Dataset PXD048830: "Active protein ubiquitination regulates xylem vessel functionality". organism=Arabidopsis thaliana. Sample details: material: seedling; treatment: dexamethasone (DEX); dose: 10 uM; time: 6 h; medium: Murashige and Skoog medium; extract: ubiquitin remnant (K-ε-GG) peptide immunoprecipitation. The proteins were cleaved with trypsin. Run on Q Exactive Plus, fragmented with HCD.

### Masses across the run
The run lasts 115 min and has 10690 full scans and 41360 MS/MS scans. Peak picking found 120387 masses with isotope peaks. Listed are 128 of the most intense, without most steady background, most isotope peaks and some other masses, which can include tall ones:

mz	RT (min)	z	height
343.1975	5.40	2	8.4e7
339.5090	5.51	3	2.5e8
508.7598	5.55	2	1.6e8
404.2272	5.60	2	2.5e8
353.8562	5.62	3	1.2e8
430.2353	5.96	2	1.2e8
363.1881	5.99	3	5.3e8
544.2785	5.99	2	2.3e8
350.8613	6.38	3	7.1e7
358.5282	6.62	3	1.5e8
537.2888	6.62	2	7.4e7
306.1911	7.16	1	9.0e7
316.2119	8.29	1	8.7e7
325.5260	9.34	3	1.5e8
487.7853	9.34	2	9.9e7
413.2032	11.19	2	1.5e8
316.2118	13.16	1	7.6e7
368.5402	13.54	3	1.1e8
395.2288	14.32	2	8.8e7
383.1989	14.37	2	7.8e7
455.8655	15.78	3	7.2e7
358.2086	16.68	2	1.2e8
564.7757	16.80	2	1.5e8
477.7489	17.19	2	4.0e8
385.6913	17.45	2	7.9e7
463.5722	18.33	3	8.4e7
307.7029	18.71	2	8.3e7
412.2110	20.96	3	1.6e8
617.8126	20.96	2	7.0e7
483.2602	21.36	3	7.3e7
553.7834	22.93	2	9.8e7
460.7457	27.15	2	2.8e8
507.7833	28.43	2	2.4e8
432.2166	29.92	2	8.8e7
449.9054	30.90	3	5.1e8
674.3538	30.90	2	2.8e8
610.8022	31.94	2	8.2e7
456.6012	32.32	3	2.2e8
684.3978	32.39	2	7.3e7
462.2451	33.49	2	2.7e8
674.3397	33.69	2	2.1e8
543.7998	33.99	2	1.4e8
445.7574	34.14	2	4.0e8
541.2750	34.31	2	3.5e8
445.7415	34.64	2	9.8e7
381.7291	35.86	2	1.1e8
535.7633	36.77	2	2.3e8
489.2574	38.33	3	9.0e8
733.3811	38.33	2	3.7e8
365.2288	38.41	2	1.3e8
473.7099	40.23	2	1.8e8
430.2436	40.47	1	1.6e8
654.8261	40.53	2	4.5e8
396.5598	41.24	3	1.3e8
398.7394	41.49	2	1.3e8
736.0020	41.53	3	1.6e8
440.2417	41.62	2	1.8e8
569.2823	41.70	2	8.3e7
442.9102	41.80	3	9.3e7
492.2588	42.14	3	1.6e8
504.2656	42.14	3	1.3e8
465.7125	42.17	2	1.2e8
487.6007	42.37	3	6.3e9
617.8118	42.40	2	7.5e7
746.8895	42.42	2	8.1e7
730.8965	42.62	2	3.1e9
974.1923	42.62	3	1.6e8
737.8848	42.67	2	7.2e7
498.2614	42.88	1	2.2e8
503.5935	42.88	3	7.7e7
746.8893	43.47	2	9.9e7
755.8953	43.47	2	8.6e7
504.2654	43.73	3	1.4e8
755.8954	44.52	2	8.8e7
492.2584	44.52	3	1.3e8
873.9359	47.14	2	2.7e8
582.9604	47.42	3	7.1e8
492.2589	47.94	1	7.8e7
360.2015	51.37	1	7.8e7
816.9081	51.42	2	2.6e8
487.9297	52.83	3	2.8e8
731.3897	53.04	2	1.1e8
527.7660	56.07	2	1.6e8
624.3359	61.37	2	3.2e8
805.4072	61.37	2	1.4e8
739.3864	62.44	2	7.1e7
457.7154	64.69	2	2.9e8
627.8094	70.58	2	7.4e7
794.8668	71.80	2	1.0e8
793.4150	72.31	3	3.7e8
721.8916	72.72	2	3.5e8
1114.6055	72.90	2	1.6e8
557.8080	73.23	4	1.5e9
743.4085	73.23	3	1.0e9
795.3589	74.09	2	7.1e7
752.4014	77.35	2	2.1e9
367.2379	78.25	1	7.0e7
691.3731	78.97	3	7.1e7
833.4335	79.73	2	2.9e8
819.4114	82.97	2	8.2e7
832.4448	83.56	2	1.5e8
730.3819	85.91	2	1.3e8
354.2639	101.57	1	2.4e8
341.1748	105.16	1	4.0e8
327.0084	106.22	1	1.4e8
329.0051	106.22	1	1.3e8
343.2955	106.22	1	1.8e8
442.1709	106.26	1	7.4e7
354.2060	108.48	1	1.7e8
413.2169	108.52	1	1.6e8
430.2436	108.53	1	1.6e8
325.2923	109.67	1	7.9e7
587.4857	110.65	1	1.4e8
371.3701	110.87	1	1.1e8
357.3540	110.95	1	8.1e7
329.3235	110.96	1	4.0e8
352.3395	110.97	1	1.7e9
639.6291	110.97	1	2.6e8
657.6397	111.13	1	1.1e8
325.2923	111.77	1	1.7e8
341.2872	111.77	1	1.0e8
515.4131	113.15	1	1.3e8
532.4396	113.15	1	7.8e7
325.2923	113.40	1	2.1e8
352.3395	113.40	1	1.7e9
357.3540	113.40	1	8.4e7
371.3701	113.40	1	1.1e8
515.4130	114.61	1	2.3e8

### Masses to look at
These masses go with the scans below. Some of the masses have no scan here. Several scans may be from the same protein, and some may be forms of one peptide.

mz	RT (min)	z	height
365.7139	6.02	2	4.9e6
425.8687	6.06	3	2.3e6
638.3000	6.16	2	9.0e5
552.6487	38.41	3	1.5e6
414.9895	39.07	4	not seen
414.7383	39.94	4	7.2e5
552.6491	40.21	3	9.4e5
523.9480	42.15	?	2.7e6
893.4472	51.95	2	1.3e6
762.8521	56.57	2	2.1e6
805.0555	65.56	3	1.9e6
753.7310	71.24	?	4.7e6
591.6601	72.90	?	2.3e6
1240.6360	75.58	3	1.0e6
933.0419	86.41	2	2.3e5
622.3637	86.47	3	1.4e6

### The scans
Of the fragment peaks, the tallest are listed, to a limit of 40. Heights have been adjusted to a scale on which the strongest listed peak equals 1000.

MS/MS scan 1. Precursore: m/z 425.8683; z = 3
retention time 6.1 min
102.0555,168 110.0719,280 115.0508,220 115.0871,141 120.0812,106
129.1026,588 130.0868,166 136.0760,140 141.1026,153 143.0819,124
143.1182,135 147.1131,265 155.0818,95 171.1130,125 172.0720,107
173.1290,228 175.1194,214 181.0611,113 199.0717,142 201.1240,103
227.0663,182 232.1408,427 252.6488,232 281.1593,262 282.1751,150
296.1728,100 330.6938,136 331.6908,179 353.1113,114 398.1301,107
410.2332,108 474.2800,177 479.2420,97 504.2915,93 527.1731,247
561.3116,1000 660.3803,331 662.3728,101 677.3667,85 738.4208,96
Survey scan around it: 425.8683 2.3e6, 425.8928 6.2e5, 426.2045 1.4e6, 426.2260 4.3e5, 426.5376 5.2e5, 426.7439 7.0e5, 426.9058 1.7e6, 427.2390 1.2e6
Fragment assignments: 175.12 [y1+], 232.14 [y2+], 474.28 [y3+], 561.31 [y4+], 281.16 [y4++], 660.38 [y5+], 330.69 [y5++], 479.24 [y8-NH3++], 227.07 [b2-H2O+], 398.13 [b4-H2O+], 527.17 [b5-H2O+], 102.06 [a1+], 143.12 [AV-CO internal], 171.11 [AV internal], 172.07 [GN internal]
Sequences that fit: {"EDGNEAVSK[+114.0429]GR": "very strong"}

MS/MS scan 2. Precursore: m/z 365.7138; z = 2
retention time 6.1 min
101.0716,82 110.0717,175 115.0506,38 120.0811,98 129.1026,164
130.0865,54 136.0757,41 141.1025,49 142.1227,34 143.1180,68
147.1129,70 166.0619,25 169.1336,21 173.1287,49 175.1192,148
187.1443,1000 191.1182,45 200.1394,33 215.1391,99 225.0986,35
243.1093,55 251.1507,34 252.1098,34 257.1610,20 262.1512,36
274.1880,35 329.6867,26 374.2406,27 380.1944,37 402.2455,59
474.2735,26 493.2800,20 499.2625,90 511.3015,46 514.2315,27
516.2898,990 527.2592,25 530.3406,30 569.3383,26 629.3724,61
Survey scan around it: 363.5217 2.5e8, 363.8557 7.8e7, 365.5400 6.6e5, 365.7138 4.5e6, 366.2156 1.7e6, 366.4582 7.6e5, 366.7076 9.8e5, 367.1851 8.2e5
Fragment assignments: 175.12 [y1+], 274.19 [y2+], 516.29 [y5+], 629.37 [y6+], 215.14 [b2+], 257.16 [y2-NH3+], 499.26 [y5-NH3+], 187.14 [a2+], 243.11 [AGN internal]
Sequences that fit: {"TIAGNVR": "weak"}

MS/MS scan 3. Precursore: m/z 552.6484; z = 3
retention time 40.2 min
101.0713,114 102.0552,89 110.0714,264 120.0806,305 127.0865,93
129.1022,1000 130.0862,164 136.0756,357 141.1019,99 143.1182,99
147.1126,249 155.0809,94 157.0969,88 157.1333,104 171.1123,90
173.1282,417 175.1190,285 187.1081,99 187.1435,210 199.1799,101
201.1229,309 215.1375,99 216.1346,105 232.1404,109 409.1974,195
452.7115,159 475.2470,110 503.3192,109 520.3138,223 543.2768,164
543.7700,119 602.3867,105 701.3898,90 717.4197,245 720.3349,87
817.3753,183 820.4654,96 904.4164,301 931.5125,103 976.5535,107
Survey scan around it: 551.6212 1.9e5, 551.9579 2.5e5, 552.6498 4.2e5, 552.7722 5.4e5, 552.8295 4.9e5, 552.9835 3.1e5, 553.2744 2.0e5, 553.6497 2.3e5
Fragment assignments: 147.11 [y1+], 503.32 [y5+], 602.39 [y6+], 717.42 [y7+], 931.51 [y9+], 216.13 [b2+], 157.10 [b3++], 129.10 [y1-H2O+], 130.09 [y1-NH3+], 201.12 [y2-NH3+]
Sequences that fit: {"KSPVAK[+114.0429]DVDVTALAK": "strong", "K[+114.0429]SPVAKDVDVTALAK": "very weak"}
Too few site-determining ions to place the modification firmly.

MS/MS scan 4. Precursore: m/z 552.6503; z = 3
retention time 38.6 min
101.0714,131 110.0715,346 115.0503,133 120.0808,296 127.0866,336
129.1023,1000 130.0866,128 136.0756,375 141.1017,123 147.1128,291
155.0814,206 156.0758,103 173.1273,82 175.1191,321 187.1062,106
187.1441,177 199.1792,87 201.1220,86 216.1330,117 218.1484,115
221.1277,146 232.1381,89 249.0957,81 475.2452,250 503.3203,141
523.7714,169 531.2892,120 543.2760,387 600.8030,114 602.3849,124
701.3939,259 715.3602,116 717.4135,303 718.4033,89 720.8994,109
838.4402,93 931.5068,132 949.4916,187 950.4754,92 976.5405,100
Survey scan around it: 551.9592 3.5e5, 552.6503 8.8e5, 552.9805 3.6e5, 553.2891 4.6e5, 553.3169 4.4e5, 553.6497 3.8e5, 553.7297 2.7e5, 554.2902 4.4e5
Same precursor as scan 3, but 2 min earlier. The peaks in common include that scan's b2+, y1+, y5+, y6+, y7+ and y9+.
Fragment assignments: 147.11 [y1+], 218.15 [y2+], 503.32 [y5+], 602.38 [y6+], 717.41 [y7+], 931.51 [y9+], 720.90 [y13++], 216.13 [b2+], 129.10 [y1-H2O+], 130.09 [y1-NH3+], 201.12 [y2-NH3+]
Sequences that fit: {"KSPVAK[+114.0429]DVDVTALAK": "strong"}

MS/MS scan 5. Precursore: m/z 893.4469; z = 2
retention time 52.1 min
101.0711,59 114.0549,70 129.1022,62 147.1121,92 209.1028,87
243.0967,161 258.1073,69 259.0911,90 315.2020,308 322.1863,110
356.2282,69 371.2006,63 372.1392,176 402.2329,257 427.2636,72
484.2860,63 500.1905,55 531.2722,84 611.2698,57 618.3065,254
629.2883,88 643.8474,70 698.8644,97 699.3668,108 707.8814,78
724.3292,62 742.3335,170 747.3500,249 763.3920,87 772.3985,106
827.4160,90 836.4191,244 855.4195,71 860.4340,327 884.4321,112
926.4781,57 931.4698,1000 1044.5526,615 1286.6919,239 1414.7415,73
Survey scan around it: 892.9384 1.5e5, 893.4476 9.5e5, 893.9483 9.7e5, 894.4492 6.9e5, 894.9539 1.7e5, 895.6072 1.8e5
Fragment assignments: 147.11 [y1+], 315.20 [y3+], 402.23 [y4+], 531.27 [y5+], 618.31 [y6+], 747.35 [y7+], 860.43 [y8+], 931.47 [y9+], 1044.55 [y10+], 1286.69 [y11+], 643.85 [y11++], 1414.74 [y12+], 707.88 [y12++], 772.40 [y13++], 114.05 [b1+], 243.10 [b2+], 372.14 [b3+], 742.33 [b5+], 855.42 [b6+], 129.10 [y1-H2O+], 699.37 [y12-NH3++], 763.39 [y13-H2O++], 724.33 [b5-H2O+], 884.43 [prec-H2O++], 258.11 [EQ internal], 259.09 [EE internal], 356.23 [K[+114.0429]I internal], 371.20 [QK[+114.0429] internal], 427.26 [K[+114.0429]IA internal], 484.29 [QK[+114.0429]I internal], 629.29 [EEQK[+114.0429] internal], 101.07 [Imm-Q]
Sequences that fit: {"[+42.0106]-AEEQK[+114.0429]IALESESPAK": "very strong"}

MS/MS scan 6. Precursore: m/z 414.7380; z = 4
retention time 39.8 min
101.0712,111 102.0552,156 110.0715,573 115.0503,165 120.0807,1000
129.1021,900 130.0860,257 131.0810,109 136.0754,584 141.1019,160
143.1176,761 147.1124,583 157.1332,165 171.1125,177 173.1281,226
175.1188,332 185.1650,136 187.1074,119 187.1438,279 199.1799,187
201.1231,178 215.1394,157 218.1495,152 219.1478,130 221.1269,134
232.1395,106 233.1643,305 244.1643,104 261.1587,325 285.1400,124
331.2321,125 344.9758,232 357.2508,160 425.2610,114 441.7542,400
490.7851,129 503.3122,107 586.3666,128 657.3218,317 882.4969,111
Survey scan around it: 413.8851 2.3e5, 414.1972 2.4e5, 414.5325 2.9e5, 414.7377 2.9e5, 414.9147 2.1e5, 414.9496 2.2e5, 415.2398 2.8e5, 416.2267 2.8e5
The same neutral mass as scan 4, in a different charge state. A modification may sit on another residue here, which would move the fragments between the two sites. Shared peaks include that scan's y1+, y2+ and y5+.
Fragment assignments: 147.11 [y1+], 218.15 [y2+], 331.23 [y3+], 503.31 [y5+], 129.10 [y1-H2O+], 130.09 [y1-NH3+], 201.12 [y2-NH3+]
Sequences that fit: {"K[+114.0429]SPVAKDVDVTALAK": "weak", "KSPVAK[+114.0429]DVDVTALAK": "very weak"}
Too few site-determining ions to place the modification firmly.

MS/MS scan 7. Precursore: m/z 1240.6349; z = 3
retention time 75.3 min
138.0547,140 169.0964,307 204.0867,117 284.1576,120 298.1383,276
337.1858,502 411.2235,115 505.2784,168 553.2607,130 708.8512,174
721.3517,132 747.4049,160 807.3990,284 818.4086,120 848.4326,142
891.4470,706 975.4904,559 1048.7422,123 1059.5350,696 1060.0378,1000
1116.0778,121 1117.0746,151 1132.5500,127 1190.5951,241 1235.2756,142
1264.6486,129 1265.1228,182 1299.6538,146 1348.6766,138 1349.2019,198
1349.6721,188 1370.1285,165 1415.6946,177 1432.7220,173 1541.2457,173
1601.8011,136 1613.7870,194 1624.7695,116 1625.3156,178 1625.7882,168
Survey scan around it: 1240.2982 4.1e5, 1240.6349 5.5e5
Fragment assignments: 1415.69 [y12+], 1613.79 [y14+], 807.40 [y14++], 891.45 [y16++], 975.49 [y18++], 1059.54 [y20++], 1116.08 [y21++], 1264.65 [y24++], 1348.68 [y26++], 1432.72 [y28++], 1190.60 [b13+], 284.16 [b3-H2O+], 298.14 [PAE internal], 337.19 [PAPA internal], 411.22 [PAEI internal], 505.28 [PAPAPA internal], 553.26 [PAPADT internal], 1060.04 [y20++ iso1]
Sequences that fit: {"VTTPAPADTPAPAPAEIPAPAPAPTPADVTKDVAEEK[+114.0429] as its M+2 isotope": "strong"}

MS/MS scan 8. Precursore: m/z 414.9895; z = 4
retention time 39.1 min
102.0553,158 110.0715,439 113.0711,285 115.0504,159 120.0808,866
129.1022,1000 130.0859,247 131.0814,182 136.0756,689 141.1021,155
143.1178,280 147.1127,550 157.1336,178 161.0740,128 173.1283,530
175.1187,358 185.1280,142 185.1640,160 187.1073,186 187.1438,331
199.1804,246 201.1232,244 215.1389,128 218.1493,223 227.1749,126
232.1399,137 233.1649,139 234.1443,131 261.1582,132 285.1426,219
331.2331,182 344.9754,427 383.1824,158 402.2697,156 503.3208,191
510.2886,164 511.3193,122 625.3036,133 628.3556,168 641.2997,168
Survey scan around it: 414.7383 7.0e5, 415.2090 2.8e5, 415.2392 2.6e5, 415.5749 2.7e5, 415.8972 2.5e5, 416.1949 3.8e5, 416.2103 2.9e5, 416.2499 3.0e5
Fragment assignments: 147.11 [y1+], 218.15 [y2+], 331.23 [y3+], 402.27 [y4+], 503.32 [y5+], 129.10 [y1-H2O+], 130.09 [y1-NH3+], 201.12 [y2-NH3+]
Sequences that fit: {"K[+114.0429]SPVAKDVDVTALAK as its M+1 isotope": "weak", "KSPVAK[+114.0429]DVDVTALAK as its M+1 isotope": "very weak"}
Too few site-determining ions to place the modification firmly.

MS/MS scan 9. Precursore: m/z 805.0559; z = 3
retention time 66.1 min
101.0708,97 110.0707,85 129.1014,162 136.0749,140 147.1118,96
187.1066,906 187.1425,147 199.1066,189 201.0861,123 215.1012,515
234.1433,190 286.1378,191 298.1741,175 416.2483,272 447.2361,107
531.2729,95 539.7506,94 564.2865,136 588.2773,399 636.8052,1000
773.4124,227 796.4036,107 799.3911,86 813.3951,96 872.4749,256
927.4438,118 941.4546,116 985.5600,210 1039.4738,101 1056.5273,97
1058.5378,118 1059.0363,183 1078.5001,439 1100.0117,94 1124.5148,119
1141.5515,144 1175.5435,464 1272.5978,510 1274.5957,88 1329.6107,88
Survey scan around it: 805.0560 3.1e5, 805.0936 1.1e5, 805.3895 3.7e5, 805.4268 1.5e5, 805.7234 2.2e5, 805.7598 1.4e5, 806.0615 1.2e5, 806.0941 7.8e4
Fragment assignments: 147.11 [y1+], 234.14 [y2+], 1078.50 [y9+], 539.75 [y9++], 1175.54 [y10+], 588.28 [y10++], 1272.60 [y11+], 636.81 [y11++], 1100.01 [y18++], 215.10 [b2+], 286.14 [b3+], 1141.55 [b9+], 129.10 [y1-H2O+], 1124.51 [b9-NH3+], 187.11 [a2+], 201.09 [AE internal], 101.07 [Imm-Q]
Sequences that fit: {"DVAEEK[+114.0429]IQNPPPEQIFDDSK": "strong"}

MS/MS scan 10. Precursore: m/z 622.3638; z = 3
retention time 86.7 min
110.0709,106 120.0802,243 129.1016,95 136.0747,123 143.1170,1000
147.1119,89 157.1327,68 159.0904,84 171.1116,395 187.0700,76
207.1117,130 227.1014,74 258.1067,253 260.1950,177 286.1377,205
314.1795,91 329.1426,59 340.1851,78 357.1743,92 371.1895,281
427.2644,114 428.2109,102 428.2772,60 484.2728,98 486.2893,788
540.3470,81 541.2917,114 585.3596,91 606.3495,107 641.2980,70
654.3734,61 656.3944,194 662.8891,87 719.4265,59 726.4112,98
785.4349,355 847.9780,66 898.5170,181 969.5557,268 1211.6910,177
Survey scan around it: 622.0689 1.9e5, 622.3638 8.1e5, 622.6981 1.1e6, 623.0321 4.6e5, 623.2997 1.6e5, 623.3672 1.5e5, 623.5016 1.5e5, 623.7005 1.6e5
Fragment assignments: 147.11 [y1+], 260.20 [y2+], 486.29 [y4+], 585.36 [y5+], 656.39 [y6+], 785.43 [y7+], 898.52 [y8+], 969.56 [y9+], 1211.69 [y10+], 606.35 [y10++], 662.89 [y11++], 719.43 [y12++], 847.98 [y15++], 171.11 [b2+], 286.14 [b3+], 357.17 [b4+], 428.21 [b5+], 541.29 [b6+], 654.37 [b7+], 129.10 [y1-H2O+], 143.12 [a2+], 187.07 [DA internal], 227.10 [PE internal], 258.11 [DAA internal], 314.18 [K[+114.0429]A internal], 340.19 [PEL internal], 371.19 [DAAL internal], 427.26 [IK[+114.0429]A internal], 540.35 [ALIK[+114.0429] internal]
Sequences that fit: {"AVDAALIK[+114.0429]AIEAVPELK": "very strong"}

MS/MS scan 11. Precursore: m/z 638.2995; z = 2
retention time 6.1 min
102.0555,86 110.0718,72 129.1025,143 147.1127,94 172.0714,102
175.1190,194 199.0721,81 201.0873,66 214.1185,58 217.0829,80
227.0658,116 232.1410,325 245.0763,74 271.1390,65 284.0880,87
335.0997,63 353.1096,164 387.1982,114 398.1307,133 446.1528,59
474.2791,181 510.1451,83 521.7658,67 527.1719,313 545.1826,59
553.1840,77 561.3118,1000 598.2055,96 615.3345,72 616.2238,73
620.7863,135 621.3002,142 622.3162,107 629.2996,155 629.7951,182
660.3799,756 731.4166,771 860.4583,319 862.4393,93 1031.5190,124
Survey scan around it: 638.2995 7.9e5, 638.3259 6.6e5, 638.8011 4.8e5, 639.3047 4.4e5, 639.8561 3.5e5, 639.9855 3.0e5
Same neutral mass as scan 1, at another charge and at about the same time. Recurring here: that scan's y1+, y2+, y3+, y4+ and y5+.
Fragment assignments: 175.12 [y1+], 232.14 [y2+], 474.28 [y3+], 561.31 [y4+], 660.38 [y5+], 731.42 [y6+], 860.46 [y7+], 1031.52 [y9+], 245.08 [b2+], 545.18 [b5+], 616.22 [b6+], 227.07 [b2-H2O+], 284.09 [b3-H2O+], 398.13 [b4-H2O+], 527.17 [b5-H2O+], 598.21 [b6-H2O+], 102.06 [a1+], 217.08 [a2+], 629.30 [prec-H2O++], 172.07 [GN internal], 201.09 [EA internal], 387.20 [SK[+114.0429]G internal]
Sequences that fit: {"EDGNEAVSK[+114.0429]GR": "very strong"}

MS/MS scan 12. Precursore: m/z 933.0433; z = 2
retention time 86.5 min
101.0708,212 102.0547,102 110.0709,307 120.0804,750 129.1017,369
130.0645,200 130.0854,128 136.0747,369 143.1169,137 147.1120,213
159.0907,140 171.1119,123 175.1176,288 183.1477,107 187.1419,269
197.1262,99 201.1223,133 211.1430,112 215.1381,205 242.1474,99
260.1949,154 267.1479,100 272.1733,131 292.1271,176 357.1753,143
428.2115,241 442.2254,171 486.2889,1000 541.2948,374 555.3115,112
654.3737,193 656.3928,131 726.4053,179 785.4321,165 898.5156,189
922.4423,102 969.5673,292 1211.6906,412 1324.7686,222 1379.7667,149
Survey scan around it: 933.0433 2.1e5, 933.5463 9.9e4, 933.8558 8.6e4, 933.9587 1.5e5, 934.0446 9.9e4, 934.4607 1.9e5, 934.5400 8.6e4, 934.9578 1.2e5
The same neutral mass as scan 10, in a different charge state and at about the same time. Shared peaks include scan 10's y1+, y2+, y4+, y6+, y7+, y8+, y9+ and y10+.
Fragment assignments: 147.11 [y1+], 260.19 [y2+], 486.29 [y4+], 656.39 [y6+], 785.43 [y7+], 898.52 [y8+], 969.57 [y9+], 1211.69 [y10+], 1324.77 [y11+], 171.11 [b2+], 357.18 [b4+], 428.21 [b5+], 541.29 [b6+], 654.37 [b7+], 1379.77 [b13+], 129.10 [y1-H2O+], 130.09 [y1-NH3+], 143.12 [a2+], 197.13 [VP internal], 102.05 [Imm-E]
Sequences that fit: {"AVDAALIK[+114.0429]AIEAVPELK": "very strong"}

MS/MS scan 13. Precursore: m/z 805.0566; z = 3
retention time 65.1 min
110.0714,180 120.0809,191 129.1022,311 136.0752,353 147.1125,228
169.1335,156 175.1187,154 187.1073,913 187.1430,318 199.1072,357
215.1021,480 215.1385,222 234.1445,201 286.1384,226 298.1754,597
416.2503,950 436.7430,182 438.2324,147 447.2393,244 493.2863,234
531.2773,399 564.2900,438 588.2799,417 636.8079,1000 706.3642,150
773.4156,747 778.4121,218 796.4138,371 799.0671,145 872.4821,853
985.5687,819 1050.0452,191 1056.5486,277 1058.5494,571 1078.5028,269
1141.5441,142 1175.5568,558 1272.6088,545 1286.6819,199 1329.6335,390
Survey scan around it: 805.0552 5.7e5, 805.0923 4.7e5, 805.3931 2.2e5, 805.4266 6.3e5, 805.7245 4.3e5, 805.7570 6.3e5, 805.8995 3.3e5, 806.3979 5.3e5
The same precursor as scan 9. Recurring here: that scan's b9+, y1+, y2+, y9+, y10+, y10++, y11+ and y11++.
Fragment assignments: 147.11 [y1+], 234.14 [y2+], 1078.50 [y9+], 1175.56 [y10+], 588.28 [y10++], 1272.61 [y11+], 636.81 [y11++], 215.10 [b2+], 286.14 [b3+], 1141.54 [b9+], 129.10 [y1-H2O+], 187.11 [a2+], 120.08 [Imm-F]
Sequences that fit: {"DVAEEK[+114.0429]IQNPPPEQIFDDSK": "strong"}

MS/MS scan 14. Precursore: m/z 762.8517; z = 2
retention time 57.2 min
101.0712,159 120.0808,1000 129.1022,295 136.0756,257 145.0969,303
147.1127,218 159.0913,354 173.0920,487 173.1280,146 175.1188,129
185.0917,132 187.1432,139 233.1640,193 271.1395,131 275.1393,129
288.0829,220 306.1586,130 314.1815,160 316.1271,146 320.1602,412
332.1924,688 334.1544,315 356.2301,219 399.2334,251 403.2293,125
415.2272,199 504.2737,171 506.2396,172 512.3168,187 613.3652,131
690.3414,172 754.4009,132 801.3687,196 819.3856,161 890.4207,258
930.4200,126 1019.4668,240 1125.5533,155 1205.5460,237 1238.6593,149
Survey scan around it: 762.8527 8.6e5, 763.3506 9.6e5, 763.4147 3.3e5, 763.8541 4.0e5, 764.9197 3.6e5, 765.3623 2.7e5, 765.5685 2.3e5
Fragment assignments: 332.19 [y2+], 403.23 [y3+], 504.27 [y4+], 690.34 [y6+], 819.39 [y7+], 890.42 [y8+], 1019.47 [y9+], 1205.55 [y10+], 173.09 [b2+], 320.16 [b3+], 506.24 [b4+], 314.18 [y2-H2O+], 801.37 [y7-H2O+], 145.10 [a2+], 306.16 [FW-CO internal], 316.13 [WE internal], 334.15 [FW internal], 415.23 [TAK[+114.0429] internal], 120.08 [Imm-F], 159.09 [Imm-W]
Sequences that fit: {"TAFWEAEGETAK[+114.0429]A": "very strong"}

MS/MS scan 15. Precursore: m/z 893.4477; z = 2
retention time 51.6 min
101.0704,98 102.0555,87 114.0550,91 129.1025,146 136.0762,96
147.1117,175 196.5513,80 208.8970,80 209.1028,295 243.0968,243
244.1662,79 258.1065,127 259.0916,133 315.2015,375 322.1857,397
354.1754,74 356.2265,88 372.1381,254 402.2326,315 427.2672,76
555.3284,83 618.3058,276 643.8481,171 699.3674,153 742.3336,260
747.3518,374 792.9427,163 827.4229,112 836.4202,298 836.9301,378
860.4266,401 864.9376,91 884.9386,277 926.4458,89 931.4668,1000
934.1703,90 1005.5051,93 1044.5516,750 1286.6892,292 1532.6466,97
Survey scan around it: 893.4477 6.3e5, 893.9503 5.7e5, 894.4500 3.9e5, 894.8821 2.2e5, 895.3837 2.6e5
The same precursor as scan 5. Shared peaks include scan 5's y4+, y6+, y7+, y8+, y9+, y10+, y11+ and y11++.
Fragment assignments: 147.11 [y1+], 315.20 [y3+], 402.23 [y4+], 618.31 [y6+], 747.35 [y7+], 860.43 [y8+], 931.47 [y9+], 1044.55 [y10+], 1286.69 [y11+], 643.85 [y11++], 114.06 [b1+], 243.10 [b2+], 372.14 [b3+], 742.33 [b5+], 926.45 [b7+], 129.10 [y1-H2O+], 699.37 [y12-NH3++], 884.94 [prec-NH3++], 258.11 [EQ internal], 259.09 [EE internal], 356.23 [K[+114.0429]I internal], 427.27 [K[+114.0429]IA internal], 101.07 [Imm-Q], 102.06 [Imm-E]
Sequences that fit: {"[+42.0106]-AEEQK[+114.0429]IALESESPAK": "very strong"}

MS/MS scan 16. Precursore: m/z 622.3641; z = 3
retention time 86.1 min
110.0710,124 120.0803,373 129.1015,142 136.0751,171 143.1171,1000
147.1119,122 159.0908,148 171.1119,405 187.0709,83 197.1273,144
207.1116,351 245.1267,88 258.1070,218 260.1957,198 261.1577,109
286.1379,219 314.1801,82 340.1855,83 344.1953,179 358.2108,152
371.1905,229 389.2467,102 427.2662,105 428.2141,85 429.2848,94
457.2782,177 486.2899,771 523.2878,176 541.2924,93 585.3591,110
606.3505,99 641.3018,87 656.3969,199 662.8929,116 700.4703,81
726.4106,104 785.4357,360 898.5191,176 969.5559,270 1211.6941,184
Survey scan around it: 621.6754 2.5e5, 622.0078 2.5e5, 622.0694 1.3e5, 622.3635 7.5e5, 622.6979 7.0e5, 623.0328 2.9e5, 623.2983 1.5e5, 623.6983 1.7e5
Same precursor as scan 10. The peaks in common include scan 10's y5+, y6+, y7+, y8+, y9+, y10+, y10++ and y11++.
Fragment assignments: 147.11 [y1+], 260.20 [y2+], 486.29 [y4+], 585.36 [y5+], 656.40 [y6+], 785.44 [y7+], 898.52 [y8+], 969.56 [y9+], 1211.69 [y10+], 606.35 [y10++], 662.89 [y11++], 171.11 [b2+], 286.14 [b3+], 428.21 [b5+], 541.29 [b6+], 129.10 [y1-H2O+], 523.29 [b6-H2O+], 143.12 [a2+], 187.07 [DA internal], 197.13 [VP internal], 258.11 [DAA internal], 314.18 [K[+114.0429]A internal], 340.19 [PEL internal], 371.19 [DAAL internal], 427.27 [IK[+114.0429]A internal]
Sequences that fit: {"AVDAALIK[+114.0429]AIEAVPELK": "very strong"}

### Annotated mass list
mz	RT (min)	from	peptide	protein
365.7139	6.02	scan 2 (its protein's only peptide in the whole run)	TIAGNVR (uncertain)	hypothetical protein (A0A7G2DZG2), if the peptide is right (rests on one peptide)
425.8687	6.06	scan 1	EDGNEAVSK[+114.0429]GR	OPR1
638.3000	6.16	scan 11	EDGNEAVSK[+114.0429]GR	OPR1
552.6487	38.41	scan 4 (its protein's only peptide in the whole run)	KSPVAK[+114.0429]DVDVTALAK	CDC48E (rests on one peptide)
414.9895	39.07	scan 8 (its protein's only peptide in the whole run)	K[+114.0429]SPVAKDVDVTALAK as its M+1 isotope (site uncertain)	CDC48E (rests on one peptide)
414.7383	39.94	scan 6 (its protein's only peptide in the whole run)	K[+114.0429]SPVAKDVDVTALAK (site uncertain)	CDC48E (rests on one peptide)
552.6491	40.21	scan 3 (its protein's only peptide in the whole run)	KSPVAK[+114.0429]DVDVTALAK (site uncertain)	CDC48E (rests on one peptide)
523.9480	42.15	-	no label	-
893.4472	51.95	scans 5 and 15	[+42.0106]-AEEQK[+114.0429]IALESESPAK	At3g61260
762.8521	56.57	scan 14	TAFWEAEGETAK[+114.0429]A	ATX1
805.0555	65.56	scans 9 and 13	DVAEEK[+114.0429]IQNPPPEQIFDDSK	At3g61260
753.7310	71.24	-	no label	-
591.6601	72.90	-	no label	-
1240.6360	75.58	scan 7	VTTPAPADTPAPAPAEIPAPAPAPTPADVTKDVAEEK[+114.0429] as its M+2 isotope	At3g61260
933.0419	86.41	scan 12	AVDAALIK[+114.0429]AIEAVPELK	RPL6B (or a close relative)
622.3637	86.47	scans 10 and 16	AVDAALIK[+114.0429]AIEAVPELK	RPL6B (or a close relative)

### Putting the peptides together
- Scans 5, 7, 9, 13 and 15: 3 peptides of Uncharacterized protein At3g61260 (At3g61260, Q9M2D8). These scans cover residues 2-67 of its 212 residues.